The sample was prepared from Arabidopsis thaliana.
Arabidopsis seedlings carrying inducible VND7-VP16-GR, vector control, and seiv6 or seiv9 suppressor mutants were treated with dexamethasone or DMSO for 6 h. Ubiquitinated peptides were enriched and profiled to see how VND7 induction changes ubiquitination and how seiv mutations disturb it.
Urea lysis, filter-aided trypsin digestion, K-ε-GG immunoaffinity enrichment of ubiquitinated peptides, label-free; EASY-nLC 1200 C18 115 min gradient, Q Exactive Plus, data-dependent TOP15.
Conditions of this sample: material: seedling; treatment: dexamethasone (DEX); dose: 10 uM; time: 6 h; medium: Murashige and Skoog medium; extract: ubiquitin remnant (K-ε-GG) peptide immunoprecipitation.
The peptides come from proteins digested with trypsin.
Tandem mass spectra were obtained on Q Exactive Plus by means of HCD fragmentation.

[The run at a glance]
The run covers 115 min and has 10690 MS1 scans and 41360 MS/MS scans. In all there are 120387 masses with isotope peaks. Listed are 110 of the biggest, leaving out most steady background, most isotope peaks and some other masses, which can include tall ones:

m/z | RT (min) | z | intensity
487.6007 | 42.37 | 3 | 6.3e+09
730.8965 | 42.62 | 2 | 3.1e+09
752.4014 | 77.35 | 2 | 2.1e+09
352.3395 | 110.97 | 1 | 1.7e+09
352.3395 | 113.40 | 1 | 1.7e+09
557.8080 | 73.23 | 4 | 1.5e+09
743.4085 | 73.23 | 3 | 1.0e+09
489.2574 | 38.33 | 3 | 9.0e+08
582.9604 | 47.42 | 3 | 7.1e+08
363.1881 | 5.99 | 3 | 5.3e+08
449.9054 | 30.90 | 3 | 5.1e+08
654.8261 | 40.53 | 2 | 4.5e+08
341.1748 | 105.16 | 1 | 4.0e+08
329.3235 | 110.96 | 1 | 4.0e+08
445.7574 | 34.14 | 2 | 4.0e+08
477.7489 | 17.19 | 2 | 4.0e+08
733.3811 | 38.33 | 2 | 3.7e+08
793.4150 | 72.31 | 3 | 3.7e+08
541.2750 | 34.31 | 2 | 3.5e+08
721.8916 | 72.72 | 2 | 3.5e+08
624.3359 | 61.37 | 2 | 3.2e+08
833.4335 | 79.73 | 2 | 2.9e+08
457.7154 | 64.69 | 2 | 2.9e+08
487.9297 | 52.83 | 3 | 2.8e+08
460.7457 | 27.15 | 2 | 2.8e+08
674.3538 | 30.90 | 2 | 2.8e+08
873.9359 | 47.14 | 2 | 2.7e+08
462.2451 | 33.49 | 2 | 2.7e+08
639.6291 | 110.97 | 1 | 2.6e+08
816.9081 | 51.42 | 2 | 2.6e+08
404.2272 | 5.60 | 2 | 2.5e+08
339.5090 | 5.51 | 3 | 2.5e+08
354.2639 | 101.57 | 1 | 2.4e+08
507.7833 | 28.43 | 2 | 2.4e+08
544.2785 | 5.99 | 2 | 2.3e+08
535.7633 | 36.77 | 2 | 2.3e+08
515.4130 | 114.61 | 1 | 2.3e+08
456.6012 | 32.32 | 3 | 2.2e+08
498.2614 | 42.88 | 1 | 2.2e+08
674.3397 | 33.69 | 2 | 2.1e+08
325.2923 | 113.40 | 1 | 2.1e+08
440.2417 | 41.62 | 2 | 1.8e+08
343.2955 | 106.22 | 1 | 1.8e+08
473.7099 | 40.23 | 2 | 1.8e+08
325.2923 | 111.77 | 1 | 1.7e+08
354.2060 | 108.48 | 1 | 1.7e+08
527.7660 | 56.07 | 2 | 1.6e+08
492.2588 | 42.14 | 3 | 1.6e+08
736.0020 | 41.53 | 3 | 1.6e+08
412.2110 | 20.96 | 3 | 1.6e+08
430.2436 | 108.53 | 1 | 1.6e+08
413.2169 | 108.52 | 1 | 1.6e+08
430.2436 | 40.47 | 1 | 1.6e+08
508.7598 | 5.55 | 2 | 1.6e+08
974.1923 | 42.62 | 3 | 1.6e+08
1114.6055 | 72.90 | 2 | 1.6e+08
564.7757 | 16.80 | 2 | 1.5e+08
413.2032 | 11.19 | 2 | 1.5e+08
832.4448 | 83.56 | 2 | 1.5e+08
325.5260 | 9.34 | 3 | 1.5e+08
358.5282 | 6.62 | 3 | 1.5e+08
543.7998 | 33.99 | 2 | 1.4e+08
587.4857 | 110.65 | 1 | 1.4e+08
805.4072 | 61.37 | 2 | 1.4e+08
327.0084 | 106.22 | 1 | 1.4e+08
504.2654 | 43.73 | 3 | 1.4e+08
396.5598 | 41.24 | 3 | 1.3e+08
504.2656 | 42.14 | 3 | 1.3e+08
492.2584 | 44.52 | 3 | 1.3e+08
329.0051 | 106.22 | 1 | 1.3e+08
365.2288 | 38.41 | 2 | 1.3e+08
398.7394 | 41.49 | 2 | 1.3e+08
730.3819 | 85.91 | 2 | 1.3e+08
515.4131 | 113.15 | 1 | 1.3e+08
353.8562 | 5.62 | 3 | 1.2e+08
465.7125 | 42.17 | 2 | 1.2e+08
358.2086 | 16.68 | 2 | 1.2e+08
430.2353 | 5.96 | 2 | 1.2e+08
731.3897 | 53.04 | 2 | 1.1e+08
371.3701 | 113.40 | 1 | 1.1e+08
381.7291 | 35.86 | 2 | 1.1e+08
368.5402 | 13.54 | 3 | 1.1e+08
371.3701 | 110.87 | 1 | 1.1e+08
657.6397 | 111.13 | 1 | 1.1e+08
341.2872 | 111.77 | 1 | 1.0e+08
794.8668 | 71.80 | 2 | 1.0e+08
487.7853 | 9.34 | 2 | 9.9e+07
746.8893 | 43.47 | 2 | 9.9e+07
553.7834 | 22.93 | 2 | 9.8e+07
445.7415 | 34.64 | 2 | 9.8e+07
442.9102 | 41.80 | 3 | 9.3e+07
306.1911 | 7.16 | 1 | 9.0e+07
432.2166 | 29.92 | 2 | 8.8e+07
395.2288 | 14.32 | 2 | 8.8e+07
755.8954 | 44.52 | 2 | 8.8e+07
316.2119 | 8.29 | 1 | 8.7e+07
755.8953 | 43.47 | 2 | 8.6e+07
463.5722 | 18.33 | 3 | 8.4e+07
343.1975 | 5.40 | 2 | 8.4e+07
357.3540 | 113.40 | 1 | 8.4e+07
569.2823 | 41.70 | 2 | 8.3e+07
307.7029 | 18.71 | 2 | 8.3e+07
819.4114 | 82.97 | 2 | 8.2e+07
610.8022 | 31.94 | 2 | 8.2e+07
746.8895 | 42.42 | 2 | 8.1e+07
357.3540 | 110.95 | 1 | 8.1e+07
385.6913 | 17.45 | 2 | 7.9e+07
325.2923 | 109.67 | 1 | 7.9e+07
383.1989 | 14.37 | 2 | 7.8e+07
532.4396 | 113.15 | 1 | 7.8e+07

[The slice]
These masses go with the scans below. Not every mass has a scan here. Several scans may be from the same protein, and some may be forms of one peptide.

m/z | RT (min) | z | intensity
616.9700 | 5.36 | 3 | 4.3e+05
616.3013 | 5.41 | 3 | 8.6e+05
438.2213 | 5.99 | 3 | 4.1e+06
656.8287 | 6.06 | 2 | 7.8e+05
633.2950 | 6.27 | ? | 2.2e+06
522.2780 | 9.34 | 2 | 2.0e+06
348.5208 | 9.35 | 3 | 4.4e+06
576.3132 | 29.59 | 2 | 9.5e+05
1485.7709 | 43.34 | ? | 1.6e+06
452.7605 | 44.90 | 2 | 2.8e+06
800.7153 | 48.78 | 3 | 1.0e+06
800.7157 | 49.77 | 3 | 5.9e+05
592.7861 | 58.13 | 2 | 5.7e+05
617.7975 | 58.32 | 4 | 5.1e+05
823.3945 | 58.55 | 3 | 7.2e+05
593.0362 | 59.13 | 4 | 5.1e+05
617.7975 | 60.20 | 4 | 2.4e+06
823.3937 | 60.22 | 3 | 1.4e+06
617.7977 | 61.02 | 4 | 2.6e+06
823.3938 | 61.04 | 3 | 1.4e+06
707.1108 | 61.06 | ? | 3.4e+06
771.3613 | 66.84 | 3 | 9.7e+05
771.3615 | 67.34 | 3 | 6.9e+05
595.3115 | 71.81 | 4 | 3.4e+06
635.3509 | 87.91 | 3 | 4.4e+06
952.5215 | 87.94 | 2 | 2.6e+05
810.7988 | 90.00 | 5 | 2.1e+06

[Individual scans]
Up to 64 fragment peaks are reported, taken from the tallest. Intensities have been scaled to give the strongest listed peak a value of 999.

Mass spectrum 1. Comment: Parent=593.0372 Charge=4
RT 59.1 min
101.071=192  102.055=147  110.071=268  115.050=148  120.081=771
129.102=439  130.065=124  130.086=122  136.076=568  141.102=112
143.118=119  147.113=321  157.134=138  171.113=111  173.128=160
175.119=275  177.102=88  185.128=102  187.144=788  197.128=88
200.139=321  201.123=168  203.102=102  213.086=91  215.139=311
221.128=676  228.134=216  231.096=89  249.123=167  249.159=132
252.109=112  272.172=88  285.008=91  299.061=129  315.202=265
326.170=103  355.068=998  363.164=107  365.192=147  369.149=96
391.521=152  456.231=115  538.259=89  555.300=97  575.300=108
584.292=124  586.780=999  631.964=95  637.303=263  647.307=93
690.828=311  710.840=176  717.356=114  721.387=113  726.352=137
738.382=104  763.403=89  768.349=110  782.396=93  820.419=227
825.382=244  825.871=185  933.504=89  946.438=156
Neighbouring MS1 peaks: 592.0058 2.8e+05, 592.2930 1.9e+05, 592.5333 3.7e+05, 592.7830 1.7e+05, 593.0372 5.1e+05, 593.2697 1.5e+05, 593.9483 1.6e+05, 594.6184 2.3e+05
Call: TFNIK[GG]NDFTPEEEEEVRR via the M+2 peak, probability 99%
Fragment ions: E immonium (102.06), F immonium (120.08), y_1 (175.12), a_2 (221.13), b_2 (249.12), b_3 (363.16), y_9^3 (391.52), y_8^2 (538.26), y_9^2 (586.78), y_10^2 (637.30), y_11^2 (710.84), y_12^2 (768.35), y_13^2 (825.38), y_14^2 (946.44)

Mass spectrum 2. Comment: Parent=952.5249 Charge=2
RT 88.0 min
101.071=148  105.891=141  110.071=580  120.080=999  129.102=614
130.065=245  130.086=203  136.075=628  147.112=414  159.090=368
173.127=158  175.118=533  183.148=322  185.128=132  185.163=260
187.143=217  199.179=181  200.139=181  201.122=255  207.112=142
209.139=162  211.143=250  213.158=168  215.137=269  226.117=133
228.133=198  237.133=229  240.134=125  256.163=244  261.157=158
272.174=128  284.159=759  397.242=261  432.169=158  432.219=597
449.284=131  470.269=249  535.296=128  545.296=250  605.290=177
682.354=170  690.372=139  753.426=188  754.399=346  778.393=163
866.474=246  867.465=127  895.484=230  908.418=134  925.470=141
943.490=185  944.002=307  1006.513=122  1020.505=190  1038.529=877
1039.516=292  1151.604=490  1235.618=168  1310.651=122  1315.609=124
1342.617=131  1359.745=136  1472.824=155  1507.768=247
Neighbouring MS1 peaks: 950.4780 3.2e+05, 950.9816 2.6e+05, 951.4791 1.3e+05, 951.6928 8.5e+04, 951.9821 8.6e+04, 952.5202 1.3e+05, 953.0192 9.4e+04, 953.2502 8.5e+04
Call: [Acetyl]-AGLINK[GG]IGDALHIGGGNK, probability 99%
Fragment ions: H immonium (110.07), y_1-H2O (129.10), y_1-NH3 (130.09), y_1 (147.11), int. AL (185.13), int. IN-CO (200.14), int. IN (228.13), a_3 (256.16), y_2 (261.16), b_3 (284.16), b_4 (397.24), y_5 (432.22), int. INK[GG] (470.27), y_6 (545.30), y_7 (682.35), b_6 (753.43), y_14^2 (754.40), y_9 (866.47), y_16^2 (867.47), prec-NH3^2 (944.00), y_11-H2O (1020.51), y_11 (1038.53), y_12 (1151.60), b_12 (1359.75), b_13 (1472.82), y_14 (1507.77)

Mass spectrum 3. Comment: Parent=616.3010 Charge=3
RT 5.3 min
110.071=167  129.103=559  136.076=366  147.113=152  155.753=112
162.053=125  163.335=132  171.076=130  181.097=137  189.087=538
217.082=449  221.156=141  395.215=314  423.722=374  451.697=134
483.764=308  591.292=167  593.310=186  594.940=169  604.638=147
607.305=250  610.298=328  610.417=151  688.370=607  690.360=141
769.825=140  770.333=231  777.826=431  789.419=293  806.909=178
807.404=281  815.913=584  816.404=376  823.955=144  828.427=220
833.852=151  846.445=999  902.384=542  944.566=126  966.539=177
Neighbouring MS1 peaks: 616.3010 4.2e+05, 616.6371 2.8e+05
Call: SEAEKNEGGVGTGNQK[GG]K, probability 90%
Fragment ions: y_1-H2O (129.10), y_1 (147.11), a_2 (189.09), b_2 (217.08), y_6^2 (395.22), y_7^2 (423.72), b_9^2 (451.70), prec-H2O^3 (610.30), y_5 (688.37), b_7-H2O (770.33), y_6 (789.42), y_15-H2O^2 (806.91), y_15-NH3^2 (807.40), y_15^2 (815.91), y_7-H2O (828.43), y_7 (846.45), b_9 (902.38)

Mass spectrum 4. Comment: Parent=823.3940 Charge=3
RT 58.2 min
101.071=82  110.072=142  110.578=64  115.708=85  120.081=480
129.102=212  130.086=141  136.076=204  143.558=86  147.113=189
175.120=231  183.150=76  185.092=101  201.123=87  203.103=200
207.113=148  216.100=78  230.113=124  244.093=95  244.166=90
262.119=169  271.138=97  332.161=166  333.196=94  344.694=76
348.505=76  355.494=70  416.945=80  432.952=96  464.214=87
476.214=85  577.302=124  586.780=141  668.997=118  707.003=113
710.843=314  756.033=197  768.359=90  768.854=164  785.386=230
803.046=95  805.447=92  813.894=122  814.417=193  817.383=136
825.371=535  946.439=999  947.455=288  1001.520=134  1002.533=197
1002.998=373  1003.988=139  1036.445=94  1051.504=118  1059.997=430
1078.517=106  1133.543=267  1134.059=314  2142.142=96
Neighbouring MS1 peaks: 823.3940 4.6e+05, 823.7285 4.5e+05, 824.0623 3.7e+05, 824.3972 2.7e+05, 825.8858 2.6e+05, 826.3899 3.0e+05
Call: TTFNIK[GG]NDFTPEEEEEVRR, probability 99%
Fragment ions: F immonium (120.08), y_1 (175.12), b_2-H2O (185.09), b_2 (203.10), int. FN (262.12), b_3-H2O (332.16), y_5^2 (344.69), b_4 (464.21), b_5 (577.30), y_9^2 (586.78), y_16^3 (707.00), y_11^2 (710.84), y_17^3 (756.03), y_12^2 (768.36), y_12^2 iso1 (768.85), prec-H2O^3 (817.38), y_13^2 (825.37), y_14^2 (946.44), y_15^2 (1003.00), y_16-NH3^2 (1051.50), y_16^2 (1060.00), y_17^2 (1133.54)

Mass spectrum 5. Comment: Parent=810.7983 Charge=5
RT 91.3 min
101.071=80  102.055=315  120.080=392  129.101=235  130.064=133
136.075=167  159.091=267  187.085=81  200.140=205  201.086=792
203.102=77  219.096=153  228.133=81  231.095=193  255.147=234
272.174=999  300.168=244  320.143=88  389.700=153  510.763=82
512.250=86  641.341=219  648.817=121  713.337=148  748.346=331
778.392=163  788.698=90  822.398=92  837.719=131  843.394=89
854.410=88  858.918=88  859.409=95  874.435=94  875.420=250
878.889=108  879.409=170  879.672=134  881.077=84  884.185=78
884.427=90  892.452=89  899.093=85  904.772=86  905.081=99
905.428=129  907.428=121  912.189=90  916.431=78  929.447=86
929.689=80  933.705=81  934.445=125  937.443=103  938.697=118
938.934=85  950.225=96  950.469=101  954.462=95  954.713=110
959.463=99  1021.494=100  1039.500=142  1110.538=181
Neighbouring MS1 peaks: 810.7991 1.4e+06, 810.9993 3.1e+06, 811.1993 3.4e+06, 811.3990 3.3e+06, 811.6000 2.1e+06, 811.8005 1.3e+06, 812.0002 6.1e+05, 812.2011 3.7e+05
Call: unidentified

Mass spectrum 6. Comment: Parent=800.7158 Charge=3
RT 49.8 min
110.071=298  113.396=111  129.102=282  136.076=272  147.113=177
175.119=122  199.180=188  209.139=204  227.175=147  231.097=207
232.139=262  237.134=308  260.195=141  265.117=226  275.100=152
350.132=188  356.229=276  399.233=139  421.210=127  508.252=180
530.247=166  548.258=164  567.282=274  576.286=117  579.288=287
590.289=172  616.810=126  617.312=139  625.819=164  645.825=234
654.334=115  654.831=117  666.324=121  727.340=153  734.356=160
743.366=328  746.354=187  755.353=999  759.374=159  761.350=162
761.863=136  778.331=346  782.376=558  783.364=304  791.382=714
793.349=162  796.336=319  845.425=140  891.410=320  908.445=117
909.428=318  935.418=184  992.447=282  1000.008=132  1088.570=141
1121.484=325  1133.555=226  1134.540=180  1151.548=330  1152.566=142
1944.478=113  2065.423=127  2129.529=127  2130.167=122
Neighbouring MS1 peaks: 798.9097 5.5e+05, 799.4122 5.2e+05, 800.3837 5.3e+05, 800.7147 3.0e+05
Call: HVEAAASK[GG]AEAVEGAATSDDDLK via the M+1 peak, probability 99%
Fragment ions: H immonium (110.07), y_1-H2O (129.10), y_1 (147.11), a_2 (209.14), b_2 (237.13), y_2 (260.20), b_5 (508.25), b_6 (579.29), b_11^2 (590.29), b_7 (666.32), y_15^2 (746.35), b_15-H2O^2 (759.37), y_7 (793.35), b_17-H2O^2 (845.43), b_8 (908.45), y_9 (935.42), y_10 (992.45), y_11 (1121.48)

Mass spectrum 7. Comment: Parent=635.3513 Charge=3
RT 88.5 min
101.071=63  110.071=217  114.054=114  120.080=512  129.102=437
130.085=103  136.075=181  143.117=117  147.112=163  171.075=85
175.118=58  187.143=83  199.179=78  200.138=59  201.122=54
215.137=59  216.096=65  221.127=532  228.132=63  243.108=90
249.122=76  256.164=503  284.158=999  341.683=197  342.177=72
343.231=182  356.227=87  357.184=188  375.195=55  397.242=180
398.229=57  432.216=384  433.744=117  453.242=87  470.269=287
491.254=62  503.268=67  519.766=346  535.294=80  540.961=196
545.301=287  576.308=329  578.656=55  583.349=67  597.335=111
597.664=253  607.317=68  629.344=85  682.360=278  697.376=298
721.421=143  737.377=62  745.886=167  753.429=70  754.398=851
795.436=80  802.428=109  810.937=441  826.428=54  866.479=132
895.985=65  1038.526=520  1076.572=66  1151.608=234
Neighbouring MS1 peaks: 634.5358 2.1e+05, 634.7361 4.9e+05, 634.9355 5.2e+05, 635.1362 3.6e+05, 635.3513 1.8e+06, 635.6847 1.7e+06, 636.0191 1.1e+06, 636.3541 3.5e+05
The same neutral mass as scan 2, in a different charge state. Recurring here: that scan's y_1, y_5, y_6, y_7, y_9, y_11, y_12 and y_14^2.
Call: [Acetyl]-AGLINK[GG]IGDALHIGGGNK, probability 99%
Fragment ions: H immonium (110.07), b_1 (114.05), y_1-H2O (129.10), y_1-NH3 (130.09), y_1 (147.11), b_2 (171.08), int. IN-CO (200.14), int. IN (228.13), a_3 (256.16), b_3 (284.16), y_7^2 (341.68), int. K[GG]I (356.23), y_4-H2O (357.18), y_4 (375.20), b_4 (397.24), y_8^2 (398.23), y_5 (432.22), y_9^2 (433.74), int. INK[GG] (470.27), y_10^2 (491.25), y_11^2 (519.77), y_15^3 (540.96), y_6 (545.30), y_12^2 (576.31), y_16^3 (578.66), int. LINK[GG] (583.35), y_17^3 (597.66), prec-H2O^3 (629.34), y_7 (682.36), y_13^2 (697.38), y_14-NH3^2 (745.89), y_14^2 (754.40), y_8 (795.44), y_15-NH3^2 (802.43), y_15^2 (810.94), y_9 (866.48), y_17^2 (895.99), y_11 (1038.53), y_12 (1151.61)

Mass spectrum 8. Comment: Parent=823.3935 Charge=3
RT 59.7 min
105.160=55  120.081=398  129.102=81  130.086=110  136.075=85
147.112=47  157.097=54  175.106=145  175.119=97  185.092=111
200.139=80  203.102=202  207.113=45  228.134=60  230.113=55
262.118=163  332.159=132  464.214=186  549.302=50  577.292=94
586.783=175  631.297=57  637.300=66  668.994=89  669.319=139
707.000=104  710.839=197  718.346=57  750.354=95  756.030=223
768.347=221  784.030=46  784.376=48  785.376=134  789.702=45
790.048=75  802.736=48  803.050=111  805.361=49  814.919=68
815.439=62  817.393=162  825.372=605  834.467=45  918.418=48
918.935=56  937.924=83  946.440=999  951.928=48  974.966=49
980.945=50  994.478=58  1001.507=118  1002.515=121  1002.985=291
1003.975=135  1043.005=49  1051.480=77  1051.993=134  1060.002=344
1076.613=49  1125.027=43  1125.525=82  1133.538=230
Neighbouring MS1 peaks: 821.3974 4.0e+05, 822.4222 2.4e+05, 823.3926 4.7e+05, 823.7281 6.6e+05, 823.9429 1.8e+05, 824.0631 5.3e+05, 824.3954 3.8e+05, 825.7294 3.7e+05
The same precursor as scan 4, but 2 min later. Recurring here: that scan's y_9^2, y_11^2, y_12^2, y_13^2, y_15^2, y_16^2, y_17^2 and y_17^3.
Call: TTFNIK[GG]NDFTPEEEEEVRR, probability 99%
Fragment ions: F immonium (120.08), a_2 (175.11), y_1 (175.12), b_2-H2O (185.09), int. NI-CO (200.14), b_2 (203.10), int. NI (228.13), int. FN (262.12), b_3-H2O (332.16), b_4 (464.21), a_5 (549.30), b_5 (577.29), y_9^2 (586.78), y_10^2 (637.30), y_11^2 (710.84), y_17^3 (756.03), y_12^2 (768.35), prec-H2O^3 (817.39), y_13^2 (825.37), y_14-NH3^2 (937.92), y_7 (946.44), y_15-NH3^2 (994.48), y_15^2 (1002.99), y_16-NH3^2 (1051.48), y_16^2 (1060.00), y_17-NH3^2 (1125.03), y_17-NH3^2 iso1 (1125.53), y_17^2 (1133.54)

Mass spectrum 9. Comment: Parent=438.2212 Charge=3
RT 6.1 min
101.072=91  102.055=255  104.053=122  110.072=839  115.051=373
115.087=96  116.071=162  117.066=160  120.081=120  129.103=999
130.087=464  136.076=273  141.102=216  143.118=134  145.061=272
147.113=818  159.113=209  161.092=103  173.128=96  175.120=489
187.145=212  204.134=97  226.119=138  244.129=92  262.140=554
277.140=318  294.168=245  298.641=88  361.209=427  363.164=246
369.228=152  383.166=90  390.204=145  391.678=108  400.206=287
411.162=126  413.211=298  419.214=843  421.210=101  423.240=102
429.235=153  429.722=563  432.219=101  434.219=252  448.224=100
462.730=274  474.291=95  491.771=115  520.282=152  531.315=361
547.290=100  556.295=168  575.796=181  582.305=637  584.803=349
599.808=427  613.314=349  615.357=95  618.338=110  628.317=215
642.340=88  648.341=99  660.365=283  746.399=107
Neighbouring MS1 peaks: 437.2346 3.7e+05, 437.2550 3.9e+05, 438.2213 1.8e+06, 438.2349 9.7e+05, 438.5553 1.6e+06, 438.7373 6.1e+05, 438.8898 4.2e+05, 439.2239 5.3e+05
Call: SGEHK[GG]EGIVDK, probability 99%
Fragment ions: E immonium (102.06), H immonium (110.07), a_2 (117.07), y_1-H2O (129.10), y_1-NH3 (130.09), b_2 (145.06), y_1 (147.11), y_2-H2O (244.13), y_2 (262.14), y_3 (361.21), b_6-NH3^2 (383.17), y_9^3 (390.20), b_6^2 (391.68), b_4 (411.16), prec-H2O^3 (432.22), y_4 (474.29), y_8^2 (520.28), y_5 (531.32), y_9-H2O^2 (575.80), y_9^2 (584.80), y_10^2 (613.31), y_6 (660.37)

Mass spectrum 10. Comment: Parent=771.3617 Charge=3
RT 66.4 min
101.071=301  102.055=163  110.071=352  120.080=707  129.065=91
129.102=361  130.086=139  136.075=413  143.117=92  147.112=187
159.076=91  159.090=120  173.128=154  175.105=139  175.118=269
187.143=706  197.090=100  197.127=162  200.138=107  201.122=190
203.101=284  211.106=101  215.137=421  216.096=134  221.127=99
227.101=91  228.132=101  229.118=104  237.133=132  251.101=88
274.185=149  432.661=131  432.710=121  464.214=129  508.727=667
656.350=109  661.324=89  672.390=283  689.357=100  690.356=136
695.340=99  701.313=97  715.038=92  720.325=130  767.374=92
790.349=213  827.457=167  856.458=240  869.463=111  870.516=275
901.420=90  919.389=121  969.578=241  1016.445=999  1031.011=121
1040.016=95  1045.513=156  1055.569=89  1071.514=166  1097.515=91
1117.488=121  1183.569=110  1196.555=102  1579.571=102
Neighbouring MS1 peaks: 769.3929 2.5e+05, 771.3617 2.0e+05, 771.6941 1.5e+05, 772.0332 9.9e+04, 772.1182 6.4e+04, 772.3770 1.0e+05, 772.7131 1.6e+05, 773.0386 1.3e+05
Relative to scan 8, this peptide measures about 156.10 Da lighter. The peaks in common include that scan's b_2, b_4 and y_1. Shifted by that mass, divided by the ion's charge: that scan's y_7 to 790.35 (y_6 here), y_9^2 to 508.73 (y_8^2 here).
Call: TTFNIK[GG]NDFTPEEEEEVR, probability 99%
Fragment ions: E immonium (102.06), F immonium (120.08), a_2 (175.11), y_1 (175.12), b_2 (203.10), y_2 (274.19), b_4 (464.21), y_8^2 (508.73), y_6 (790.35), y_7 (919.39), y_8 (1016.45), y_9 (1117.49)

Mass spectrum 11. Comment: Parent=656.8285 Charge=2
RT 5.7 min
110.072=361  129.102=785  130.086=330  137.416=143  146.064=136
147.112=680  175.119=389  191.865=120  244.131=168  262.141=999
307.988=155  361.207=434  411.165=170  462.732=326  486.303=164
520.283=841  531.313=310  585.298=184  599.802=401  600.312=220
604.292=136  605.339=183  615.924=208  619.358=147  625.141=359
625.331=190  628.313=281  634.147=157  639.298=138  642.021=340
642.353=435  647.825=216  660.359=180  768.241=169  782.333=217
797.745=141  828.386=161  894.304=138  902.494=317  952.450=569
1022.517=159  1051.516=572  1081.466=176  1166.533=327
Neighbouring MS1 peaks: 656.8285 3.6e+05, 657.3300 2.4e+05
Same neutral mass as scan 9, in a different charge state and at about the same time. Shared peaks include scan 9's b_4, y_1, y_2, y_3, y_5, y_6 and y_8^2.
Call: SGEHK[GG]EGIVDK, probability 99%
Fragment ions: H immonium (110.07), y_1-H2O (129.10), y_1-NH3 (130.09), y_1 (147.11), y_2-H2O (244.13), y_2 (262.14), y_3 (361.21), b_4 (411.17), y_8^2 (520.28), y_5 (531.31), y_6-H2O (642.35), prec-H2O^2 (647.83), y_6 (660.36), b_6 (782.33), y_7 (902.49), b_8 (952.45), y_8-NH3 (1022.52), b_9 (1051.52), b_10 (1166.53)

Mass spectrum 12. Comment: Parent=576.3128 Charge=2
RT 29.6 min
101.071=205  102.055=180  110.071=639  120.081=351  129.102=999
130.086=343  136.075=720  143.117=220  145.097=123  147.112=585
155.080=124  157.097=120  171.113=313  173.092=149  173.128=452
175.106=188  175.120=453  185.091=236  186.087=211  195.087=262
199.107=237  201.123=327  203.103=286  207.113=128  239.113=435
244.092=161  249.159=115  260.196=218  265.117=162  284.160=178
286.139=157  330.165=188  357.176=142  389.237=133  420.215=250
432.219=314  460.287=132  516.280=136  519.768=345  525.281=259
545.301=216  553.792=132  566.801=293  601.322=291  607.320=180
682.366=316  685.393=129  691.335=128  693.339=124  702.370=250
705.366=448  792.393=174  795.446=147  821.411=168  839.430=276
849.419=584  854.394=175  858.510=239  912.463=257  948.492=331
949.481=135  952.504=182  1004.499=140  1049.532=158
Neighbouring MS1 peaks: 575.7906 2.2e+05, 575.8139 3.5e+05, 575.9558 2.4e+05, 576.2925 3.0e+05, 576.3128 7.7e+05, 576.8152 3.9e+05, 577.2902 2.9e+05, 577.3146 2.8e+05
Against scan 7, the neutral mass is about 752.42 Da lighter. Shared peaks include that scan's y_1, y_5, y_6, y_7, y_8 and y_11^2.
Call: IGDALHIGGGNK, probability 99%
Fragment ions: H immonium (110.07), y_1-H2O (129.10), y_1-NH3 (130.09), a_2 (143.12), y_1 (147.11), b_2 (171.11), int. GDA (244.09), b_3 (286.14), b_4 (357.18), y_5 (432.22), y_11^2 (519.77), y_6 (545.30), b_6 (607.32), y_7 (682.37), y_8 (795.45)

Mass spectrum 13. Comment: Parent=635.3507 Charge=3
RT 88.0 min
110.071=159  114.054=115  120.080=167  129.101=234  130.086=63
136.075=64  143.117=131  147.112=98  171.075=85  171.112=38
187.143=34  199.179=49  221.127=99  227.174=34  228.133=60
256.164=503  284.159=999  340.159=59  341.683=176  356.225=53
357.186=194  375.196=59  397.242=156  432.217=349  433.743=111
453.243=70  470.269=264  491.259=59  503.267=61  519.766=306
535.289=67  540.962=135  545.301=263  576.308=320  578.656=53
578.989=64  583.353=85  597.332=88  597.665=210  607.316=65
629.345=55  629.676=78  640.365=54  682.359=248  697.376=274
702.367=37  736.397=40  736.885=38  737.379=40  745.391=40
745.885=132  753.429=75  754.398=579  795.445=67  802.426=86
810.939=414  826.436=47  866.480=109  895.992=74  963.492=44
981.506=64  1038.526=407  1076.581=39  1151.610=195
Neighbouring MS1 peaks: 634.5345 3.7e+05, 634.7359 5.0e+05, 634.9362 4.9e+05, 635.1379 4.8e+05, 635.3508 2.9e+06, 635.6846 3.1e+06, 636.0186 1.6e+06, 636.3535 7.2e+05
The same precursor as scan 7. Recurring here: scan 7's y_12^2, y_13^2, y_14^2, y_15^2, y_15^3, y_16^3, y_17^2 and y_17^3.
Call: [Acetyl]-AGLINK[GG]IGDALHIGGGNK, probability 99%
Fragment ions: H immonium (110.07), b_1 (114.05), y_1-H2O (129.10), y_1-NH3 (130.09), int. GL-CO (143.12), y_1 (147.11), b_2 (171.08), int. GL (171.11), int. LI-CO (199.18), int. LI (227.17), int. IN (228.13), a_3 (256.16), b_3 (284.16), y_7^2 (341.68), int. K[GG]I (356.23), y_4-H2O (357.19), y_4 (375.20), b_4 (397.24), y_5 (432.22), y_9^2 (433.74), int. INK[GG] (470.27), y_10^2 (491.26), y_11^2 (519.77), y_15^3 (540.96), y_6 (545.30), y_12^2 (576.31), y_16^3 (578.66), y_16^3 iso1 (578.99), int. LINK[GG] (583.35), y_17^3 (597.67), prec-H2O^3 (629.35), prec-NH3^3 (629.68), y_7 (682.36), y_13^2 (697.38), b_6-NH3 (736.40), y_14-H2O^2 (745.39), y_14-NH3^2 (745.89), y_14^2 (754.40), y_8 (795.45), y_15-NH3^2 (802.43), y_15^2 (810.94), y_9 (866.48), y_17^2 (895.99), y_10-H2O (963.49), y_10 (981.51), y_11 (1038.53), y_12 (1151.61)

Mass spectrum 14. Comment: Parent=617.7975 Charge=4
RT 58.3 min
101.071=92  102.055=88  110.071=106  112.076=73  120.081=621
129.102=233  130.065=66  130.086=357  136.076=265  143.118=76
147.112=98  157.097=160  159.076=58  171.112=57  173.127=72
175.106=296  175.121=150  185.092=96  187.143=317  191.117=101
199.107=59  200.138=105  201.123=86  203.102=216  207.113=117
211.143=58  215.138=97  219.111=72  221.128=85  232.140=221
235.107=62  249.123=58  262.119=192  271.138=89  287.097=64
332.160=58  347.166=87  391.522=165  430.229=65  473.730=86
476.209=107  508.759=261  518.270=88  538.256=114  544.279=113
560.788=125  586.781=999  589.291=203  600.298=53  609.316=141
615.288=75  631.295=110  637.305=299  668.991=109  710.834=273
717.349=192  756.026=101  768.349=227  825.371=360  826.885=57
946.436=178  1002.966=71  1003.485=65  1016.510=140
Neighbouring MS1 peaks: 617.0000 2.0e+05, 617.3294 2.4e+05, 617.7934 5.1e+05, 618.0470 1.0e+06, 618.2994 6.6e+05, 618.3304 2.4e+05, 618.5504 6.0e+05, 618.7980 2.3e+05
Same neutral mass as scan 4, in a different charge state and at about the same time. The peaks in common include that scan's b_2, y_1, y_9^2, y_11^2, y_12^2, y_13^2, y_14^2 and y_17^3.
Call: TTFNIK[GG]NDFTPEEEEEVRR, probability 99%
Fragment ions: E immonium (102.06), F immonium (120.08), int. TP-CO (171.11), a_2 (175.11), y_1 (175.12), b_2-H2O (185.09), int. TP (199.11), b_2 (203.10), int. TF-CO (221.13), int. TF (249.12), int. FN (262.12), b_3-H2O (332.16), y_9^3 (391.52), y_7^2 (473.73), y_8^2 (538.26), y_9^2 (586.78), b_9-H2O^2 (589.29), y_14^3 (631.30), y_10^2 (637.31), y_15^3 (668.99), y_11^2 (710.83), y_17^3 (756.03), y_12^2 (768.35), y_13^2 (825.37), y_14^2 (946.44), y_15^2 (1002.97)

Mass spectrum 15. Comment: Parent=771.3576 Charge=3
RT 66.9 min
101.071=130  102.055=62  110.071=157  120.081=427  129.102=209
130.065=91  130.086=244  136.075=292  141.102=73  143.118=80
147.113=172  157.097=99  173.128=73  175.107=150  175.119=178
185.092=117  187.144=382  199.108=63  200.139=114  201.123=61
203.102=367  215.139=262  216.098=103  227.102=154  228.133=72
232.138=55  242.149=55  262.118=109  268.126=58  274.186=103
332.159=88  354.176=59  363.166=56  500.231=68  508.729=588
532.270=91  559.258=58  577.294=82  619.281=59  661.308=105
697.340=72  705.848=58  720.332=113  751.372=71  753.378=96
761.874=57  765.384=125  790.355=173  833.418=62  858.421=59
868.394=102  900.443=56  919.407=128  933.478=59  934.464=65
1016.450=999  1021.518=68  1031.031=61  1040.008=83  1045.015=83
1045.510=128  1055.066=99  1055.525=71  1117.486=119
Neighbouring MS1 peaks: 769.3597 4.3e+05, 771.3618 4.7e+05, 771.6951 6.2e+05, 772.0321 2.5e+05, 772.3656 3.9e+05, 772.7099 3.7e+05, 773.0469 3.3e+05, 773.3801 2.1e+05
The same precursor as scan 10. Recurring here: that scan's b_2, y_1, y_2, y_6, y_7, y_8, y_8^2 and y_9.
Call: TTFNIK[GG]NDFTPEEEEEVR, probability 99%
Fragment ions: E immonium (102.06), F immonium (120.08), a_2 (175.11), y_1 (175.12), b_2-H2O (185.09), int. TP (199.11), int. NI-CO (200.14), b_2 (203.10), int. PE (227.10), int. NI (228.13), int. FN (262.12), y_2 (274.19), b_3-H2O (332.16), int. TFN (363.17), y_8^2 (508.73), y_4 (532.27), y_9^2 (559.26), b_5 (577.29), int. K[GG]NDF (619.28), y_5 (661.31), b_11^2 (697.34), b_12^2 (761.87), y_6 (790.36), y_13^2 (868.39), y_7 (919.41), b_7 (933.48), y_8 (1016.45), y_9 (1117.49)

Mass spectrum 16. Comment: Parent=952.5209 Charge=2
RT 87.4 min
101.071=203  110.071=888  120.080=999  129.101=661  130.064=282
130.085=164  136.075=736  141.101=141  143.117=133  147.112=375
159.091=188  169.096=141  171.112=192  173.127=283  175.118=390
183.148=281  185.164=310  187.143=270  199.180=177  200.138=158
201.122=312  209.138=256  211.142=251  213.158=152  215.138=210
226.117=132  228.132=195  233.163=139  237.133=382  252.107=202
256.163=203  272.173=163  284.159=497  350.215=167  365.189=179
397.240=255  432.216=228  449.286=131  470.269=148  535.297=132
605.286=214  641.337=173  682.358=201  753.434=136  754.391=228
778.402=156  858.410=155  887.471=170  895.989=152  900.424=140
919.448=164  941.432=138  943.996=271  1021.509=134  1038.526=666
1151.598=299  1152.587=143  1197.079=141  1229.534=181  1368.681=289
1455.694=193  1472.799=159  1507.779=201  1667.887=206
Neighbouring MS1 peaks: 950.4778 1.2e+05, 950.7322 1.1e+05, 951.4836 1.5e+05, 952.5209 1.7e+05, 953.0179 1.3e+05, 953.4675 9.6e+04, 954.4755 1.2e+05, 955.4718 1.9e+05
Same neutral mass as scan 13, in a different charge state. The peaks in common include that scan's b_4, y_1, y_5, y_7, y_11, y_12, y_14^2 and y_17^2.
Call: [Acetyl]-AGLINK[GG]IGDALHIGGGNK, probability 90%
Fragment ions: H immonium (110.07), y_1-H2O (129.10), y_1-NH3 (130.09), y_1 (147.11), int. IGG (228.13), a_3 (256.16), b_3 (284.16), int. HIGG (365.19), b_4 (397.24), y_5 (432.22), int. INK[GG] (470.27), y_7 (682.36), y_14^2 (754.39), y_8-NH3 (778.40), y_17-NH3^2 (887.47), y_17^2 (895.99), prec-NH3^2 (944.00), y_11-NH3 (1021.51), y_11 (1038.53), y_12 (1151.60), b_13 (1472.80), y_14 (1507.78)

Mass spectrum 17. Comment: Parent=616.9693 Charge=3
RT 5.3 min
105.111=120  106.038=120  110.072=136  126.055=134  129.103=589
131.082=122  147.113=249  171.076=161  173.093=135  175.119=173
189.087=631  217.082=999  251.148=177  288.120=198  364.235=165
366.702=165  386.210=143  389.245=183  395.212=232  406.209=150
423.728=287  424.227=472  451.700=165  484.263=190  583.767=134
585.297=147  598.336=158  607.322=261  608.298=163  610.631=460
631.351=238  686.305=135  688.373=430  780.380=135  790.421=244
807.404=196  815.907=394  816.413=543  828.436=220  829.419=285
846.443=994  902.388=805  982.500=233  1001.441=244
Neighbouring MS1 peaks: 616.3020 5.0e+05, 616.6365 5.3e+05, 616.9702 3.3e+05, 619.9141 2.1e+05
Call: SEAEKNEGGVGTGNQK[GG]K via the M+2 peak, probability 95%
Fragment ions: y_1-H2O (129.10), y_1 (147.11), a_2 (189.09), b_2 (217.08), b_3 (288.12), y_6-H2O^2 (386.21), y_2 (389.25), y_6^2 (395.21), y_7^2 (423.73), y_7^2 iso1 (424.23), b_9^2 (451.70), prec-NH3^3 (610.63), y_4 (631.35), y_5 (688.37), y_14^2 (780.38), y_15-NH3^2 (807.40), y_15^2 (815.91), y_15^2 iso1 (816.41), y_7-H2O (828.44), y_7-NH3 (829.42), y_7 (846.44), b_9 (902.39), b_10 (1001.44)

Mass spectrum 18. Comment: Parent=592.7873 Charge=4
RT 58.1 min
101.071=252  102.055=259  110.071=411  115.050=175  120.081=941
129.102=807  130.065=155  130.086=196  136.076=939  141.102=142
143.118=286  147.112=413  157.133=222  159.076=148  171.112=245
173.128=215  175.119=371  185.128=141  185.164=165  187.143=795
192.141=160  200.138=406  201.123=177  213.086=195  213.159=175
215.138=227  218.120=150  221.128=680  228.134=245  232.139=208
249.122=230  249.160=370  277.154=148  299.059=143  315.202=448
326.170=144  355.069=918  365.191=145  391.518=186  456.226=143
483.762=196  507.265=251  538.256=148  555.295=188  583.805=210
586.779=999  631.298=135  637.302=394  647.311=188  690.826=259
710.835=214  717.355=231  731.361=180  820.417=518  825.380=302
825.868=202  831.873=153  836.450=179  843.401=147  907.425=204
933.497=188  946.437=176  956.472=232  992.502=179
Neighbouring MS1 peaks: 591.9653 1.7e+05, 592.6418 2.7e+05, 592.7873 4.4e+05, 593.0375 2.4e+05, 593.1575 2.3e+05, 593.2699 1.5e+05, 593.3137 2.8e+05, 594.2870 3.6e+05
Call: TFNIK[GG]NDFTPEEEEEVRR via the M+1 peak, probability 90%
Fragment ions: E immonium (102.06), F immonium (120.08), y_1 (175.12), a_2 (221.13), b_2 (249.12), y_9^3 (391.52), y_8^2 (538.26), y_9^2 (586.78), y_14^3 (631.30), y_10^2 (637.30), y_11^2 (710.84), y_13^2 (825.38), b_13-NH3^2 (831.87), y_14^2 (946.44)

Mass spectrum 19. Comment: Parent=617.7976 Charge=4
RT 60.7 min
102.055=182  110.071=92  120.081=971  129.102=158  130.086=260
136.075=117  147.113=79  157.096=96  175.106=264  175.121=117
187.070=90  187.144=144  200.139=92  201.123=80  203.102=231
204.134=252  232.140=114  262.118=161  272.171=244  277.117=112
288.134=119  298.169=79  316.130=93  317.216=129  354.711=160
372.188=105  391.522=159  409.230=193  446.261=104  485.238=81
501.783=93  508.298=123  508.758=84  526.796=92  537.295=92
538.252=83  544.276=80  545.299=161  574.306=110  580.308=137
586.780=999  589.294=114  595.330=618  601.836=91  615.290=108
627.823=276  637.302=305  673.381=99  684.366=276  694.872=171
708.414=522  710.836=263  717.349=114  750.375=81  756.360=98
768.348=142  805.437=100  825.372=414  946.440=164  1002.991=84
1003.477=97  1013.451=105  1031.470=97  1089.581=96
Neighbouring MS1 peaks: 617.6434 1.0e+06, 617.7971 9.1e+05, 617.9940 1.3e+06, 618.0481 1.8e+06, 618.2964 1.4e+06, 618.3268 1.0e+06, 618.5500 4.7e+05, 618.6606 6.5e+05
Same precursor as scan 14, but 2 min later. The peaks in common include that scan's y_1, y_8^2, y_9^2, y_9^3, y_10^2, y_11^2, y_12^2 and y_13^2.
Call: TTFNIK[GG]NDFTPEEEEEVRR, probability 99%
Fragment ions: E immonium (102.06), F immonium (120.08), a_2 (175.11), y_1 (175.12), b_2 (203.10), y_9^3 (391.52), y_8^2 (538.25), y_9^2 (586.78), y_10^2 (637.30), y_11^2 (710.84), y_12^2 (768.35), y_13^2 (825.37), y_15^2 (1002.99), b_8-NH3 (1031.47)

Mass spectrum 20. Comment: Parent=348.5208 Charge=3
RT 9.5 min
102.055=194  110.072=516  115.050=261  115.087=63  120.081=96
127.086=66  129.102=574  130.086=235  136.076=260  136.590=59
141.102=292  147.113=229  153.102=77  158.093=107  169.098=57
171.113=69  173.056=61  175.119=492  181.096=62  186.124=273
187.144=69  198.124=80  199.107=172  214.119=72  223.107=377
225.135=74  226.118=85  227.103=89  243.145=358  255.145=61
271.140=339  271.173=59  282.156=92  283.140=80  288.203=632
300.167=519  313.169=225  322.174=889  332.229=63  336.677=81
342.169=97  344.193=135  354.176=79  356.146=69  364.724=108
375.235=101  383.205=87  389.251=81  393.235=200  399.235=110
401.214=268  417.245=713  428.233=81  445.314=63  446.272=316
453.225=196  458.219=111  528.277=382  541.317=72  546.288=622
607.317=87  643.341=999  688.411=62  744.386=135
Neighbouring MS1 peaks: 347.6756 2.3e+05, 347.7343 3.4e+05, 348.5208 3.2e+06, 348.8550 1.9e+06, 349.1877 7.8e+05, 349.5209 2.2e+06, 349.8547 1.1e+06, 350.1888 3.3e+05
Call: GK[GG]TPEEIR, probability 99%
Fragment ions: E immonium (102.06), y_1-NH3 (158.09), int. TP-CO (171.11), y_1 (175.12), int. TP-H2O (181.10), int. TP (199.11), int. PE (227.10), y_2-NH3 (271.17), b_2-H2O (282.16), b_2-NH3 (283.14), y_2 (288.20), b_2 (300.17), y_5-H2O^2 (313.17), y_5^2 (322.17), int. K[GG]T (344.19), int. PEE (356.15), b_3-H2O (383.21), y_3-H2O (399.24), b_3 (401.21), y_3 (417.25), y_4-H2O (528.28), y_4 (546.29), y_5 (643.34), y_6 (744.39)

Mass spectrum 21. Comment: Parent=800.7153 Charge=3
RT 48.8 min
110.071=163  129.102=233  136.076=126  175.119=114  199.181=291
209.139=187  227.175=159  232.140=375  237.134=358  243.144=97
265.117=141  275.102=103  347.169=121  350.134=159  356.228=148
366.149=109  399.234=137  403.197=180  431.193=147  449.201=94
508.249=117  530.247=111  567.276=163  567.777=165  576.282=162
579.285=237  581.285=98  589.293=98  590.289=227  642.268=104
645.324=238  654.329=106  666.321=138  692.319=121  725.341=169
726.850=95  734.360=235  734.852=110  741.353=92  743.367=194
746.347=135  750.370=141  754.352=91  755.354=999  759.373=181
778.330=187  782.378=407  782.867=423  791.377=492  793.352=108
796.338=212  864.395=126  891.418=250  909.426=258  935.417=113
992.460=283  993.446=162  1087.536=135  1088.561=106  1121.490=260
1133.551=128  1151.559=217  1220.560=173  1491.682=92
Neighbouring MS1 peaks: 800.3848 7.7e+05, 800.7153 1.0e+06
Call: HVEAAASK[GG]AEAVEGAATSDDDLK via the M+1 peak, probability 99%
Fragment ions: H immonium (110.07), y_1-H2O (129.10), a_2 (209.14), b_2 (237.13), b_5 (508.25), b_6 (579.29), b_11-H2O^2 (581.29), b_11^2 (590.29), b_7 (666.32), y_6 (692.32), y_15^2 (746.35), b_15-H2O^2 (759.37), y_7 (793.35), y_8 (864.40), b_8-NH3 (891.42), y_9 (935.42), y_10 (992.46), y_11 (1121.49), y_12 (1220.56), y_15 (1491.68)

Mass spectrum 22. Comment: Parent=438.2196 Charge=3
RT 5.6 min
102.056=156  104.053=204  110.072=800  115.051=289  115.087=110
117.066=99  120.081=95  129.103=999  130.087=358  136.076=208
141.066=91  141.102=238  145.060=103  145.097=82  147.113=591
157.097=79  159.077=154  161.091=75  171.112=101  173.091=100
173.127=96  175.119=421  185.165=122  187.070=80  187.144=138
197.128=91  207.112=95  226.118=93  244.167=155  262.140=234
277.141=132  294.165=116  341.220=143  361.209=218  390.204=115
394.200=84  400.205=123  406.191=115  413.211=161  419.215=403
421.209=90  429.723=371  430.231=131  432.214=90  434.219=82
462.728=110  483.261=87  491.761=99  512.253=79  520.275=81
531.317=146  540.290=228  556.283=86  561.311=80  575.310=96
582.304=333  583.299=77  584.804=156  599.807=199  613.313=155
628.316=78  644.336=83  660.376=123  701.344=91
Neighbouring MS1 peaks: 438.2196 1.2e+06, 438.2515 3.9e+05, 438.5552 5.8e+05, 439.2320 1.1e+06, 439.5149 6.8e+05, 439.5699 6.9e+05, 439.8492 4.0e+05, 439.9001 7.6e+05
The same precursor as scan 9. Shared peaks include that scan's y_1, y_2, y_3, y_5, y_8^2, y_9^2, y_9^3 and y_10^2.
Call: SGEHK[GG]EGIVDK, probability 99%
Fragment ions: E immonium (102.06), H immonium (110.07), a_2 (117.07), y_1-H2O (129.10), y_1-NH3 (130.09), b_2 (145.06), y_1 (147.11), y_2 (262.14), y_3 (361.21), y_9^3 (390.20), prec-H2O^3 (432.21), y_8^2 (520.28), y_5 (531.32), y_9^2 (584.80), y_10^2 (613.31)

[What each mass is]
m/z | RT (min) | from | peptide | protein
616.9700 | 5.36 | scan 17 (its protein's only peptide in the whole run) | SEAEKNEGGVGTGNQK[GG]K via the M+2 peak | RACK1C (rests on one peptide)
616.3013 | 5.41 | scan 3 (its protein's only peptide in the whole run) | SEAEKNEGGVGTGNQK[GG]K | RACK1C (rests on one peptide)
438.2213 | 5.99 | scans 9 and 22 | SGEHK[GG]EGIVDK | HIRD11
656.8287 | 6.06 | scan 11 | SGEHK[GG]EGIVDK | HIRD11
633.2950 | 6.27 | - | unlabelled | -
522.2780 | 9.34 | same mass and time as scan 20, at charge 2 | GK[GG]TPEEIR | SKP1A (or a close relative)
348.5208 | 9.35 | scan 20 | GK[GG]TPEEIR | SKP1A (or a close relative)
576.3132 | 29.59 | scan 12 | IGDALHIGGGNK | HIRD11
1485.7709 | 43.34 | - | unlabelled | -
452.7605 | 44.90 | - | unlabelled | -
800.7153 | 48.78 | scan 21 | HVEAAASK[GG]AEAVEGAATSDDDLK via the M+1 peak | SKP1A
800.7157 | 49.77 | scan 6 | HVEAAASK[GG]AEAVEGAATSDDDLK via the M+1 peak | SKP1A
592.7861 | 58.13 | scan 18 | TFNIK[GG]NDFTPEEEEEVRR via the M+1 peak | SKP1A (or a close relative)
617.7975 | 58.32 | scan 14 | TTFNIK[GG]NDFTPEEEEEVRR | SKP1A
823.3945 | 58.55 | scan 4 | TTFNIK[GG]NDFTPEEEEEVRR | SKP1A
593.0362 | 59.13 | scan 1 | TFNIK[GG]NDFTPEEEEEVRR via the M+2 peak | SKP1A (or a close relative)
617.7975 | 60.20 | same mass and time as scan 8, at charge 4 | TTFNIK[GG]NDFTPEEEEEVRR | SKP1A
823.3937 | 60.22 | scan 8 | TTFNIK[GG]NDFTPEEEEEVRR | SKP1A
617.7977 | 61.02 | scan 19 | TTFNIK[GG]NDFTPEEEEEVRR | SKP1A
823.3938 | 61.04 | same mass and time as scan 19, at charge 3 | TTFNIK[GG]NDFTPEEEEEVRR | SKP1A
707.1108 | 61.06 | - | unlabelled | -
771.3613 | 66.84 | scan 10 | TTFNIK[GG]NDFTPEEEEEVR | SKP1A
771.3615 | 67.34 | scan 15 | TTFNIK[GG]NDFTPEEEEEVR | SKP1A
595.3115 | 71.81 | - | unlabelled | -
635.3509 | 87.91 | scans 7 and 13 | [Acetyl]-AGLINK[GG]IGDALHIGGGNK | HIRD11
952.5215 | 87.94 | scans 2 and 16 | [Acetyl]-AGLINK[GG]IGDALHIGGGNK | HIRD11
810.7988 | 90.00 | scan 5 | unlabelled | -

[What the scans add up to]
- Scans 1, 4, 6, 8, 10, 14, 15, 18, 19, 20 and 21: 5 peptides of SKP1-like protein 1A (SKP1A, Q39255). These scans cover residues 62-84 and 127-153 of its 160 residues. 2 of the peptides could also come from a close relative.
- Scans 2, 7, 9, 11, 12, 13, 16 and 22: 3 peptides of Dehydrin HIRD11 (HIRD11, Q9SLJ2). These scans cover residues 2-19 and 38-48 of its 98 residues.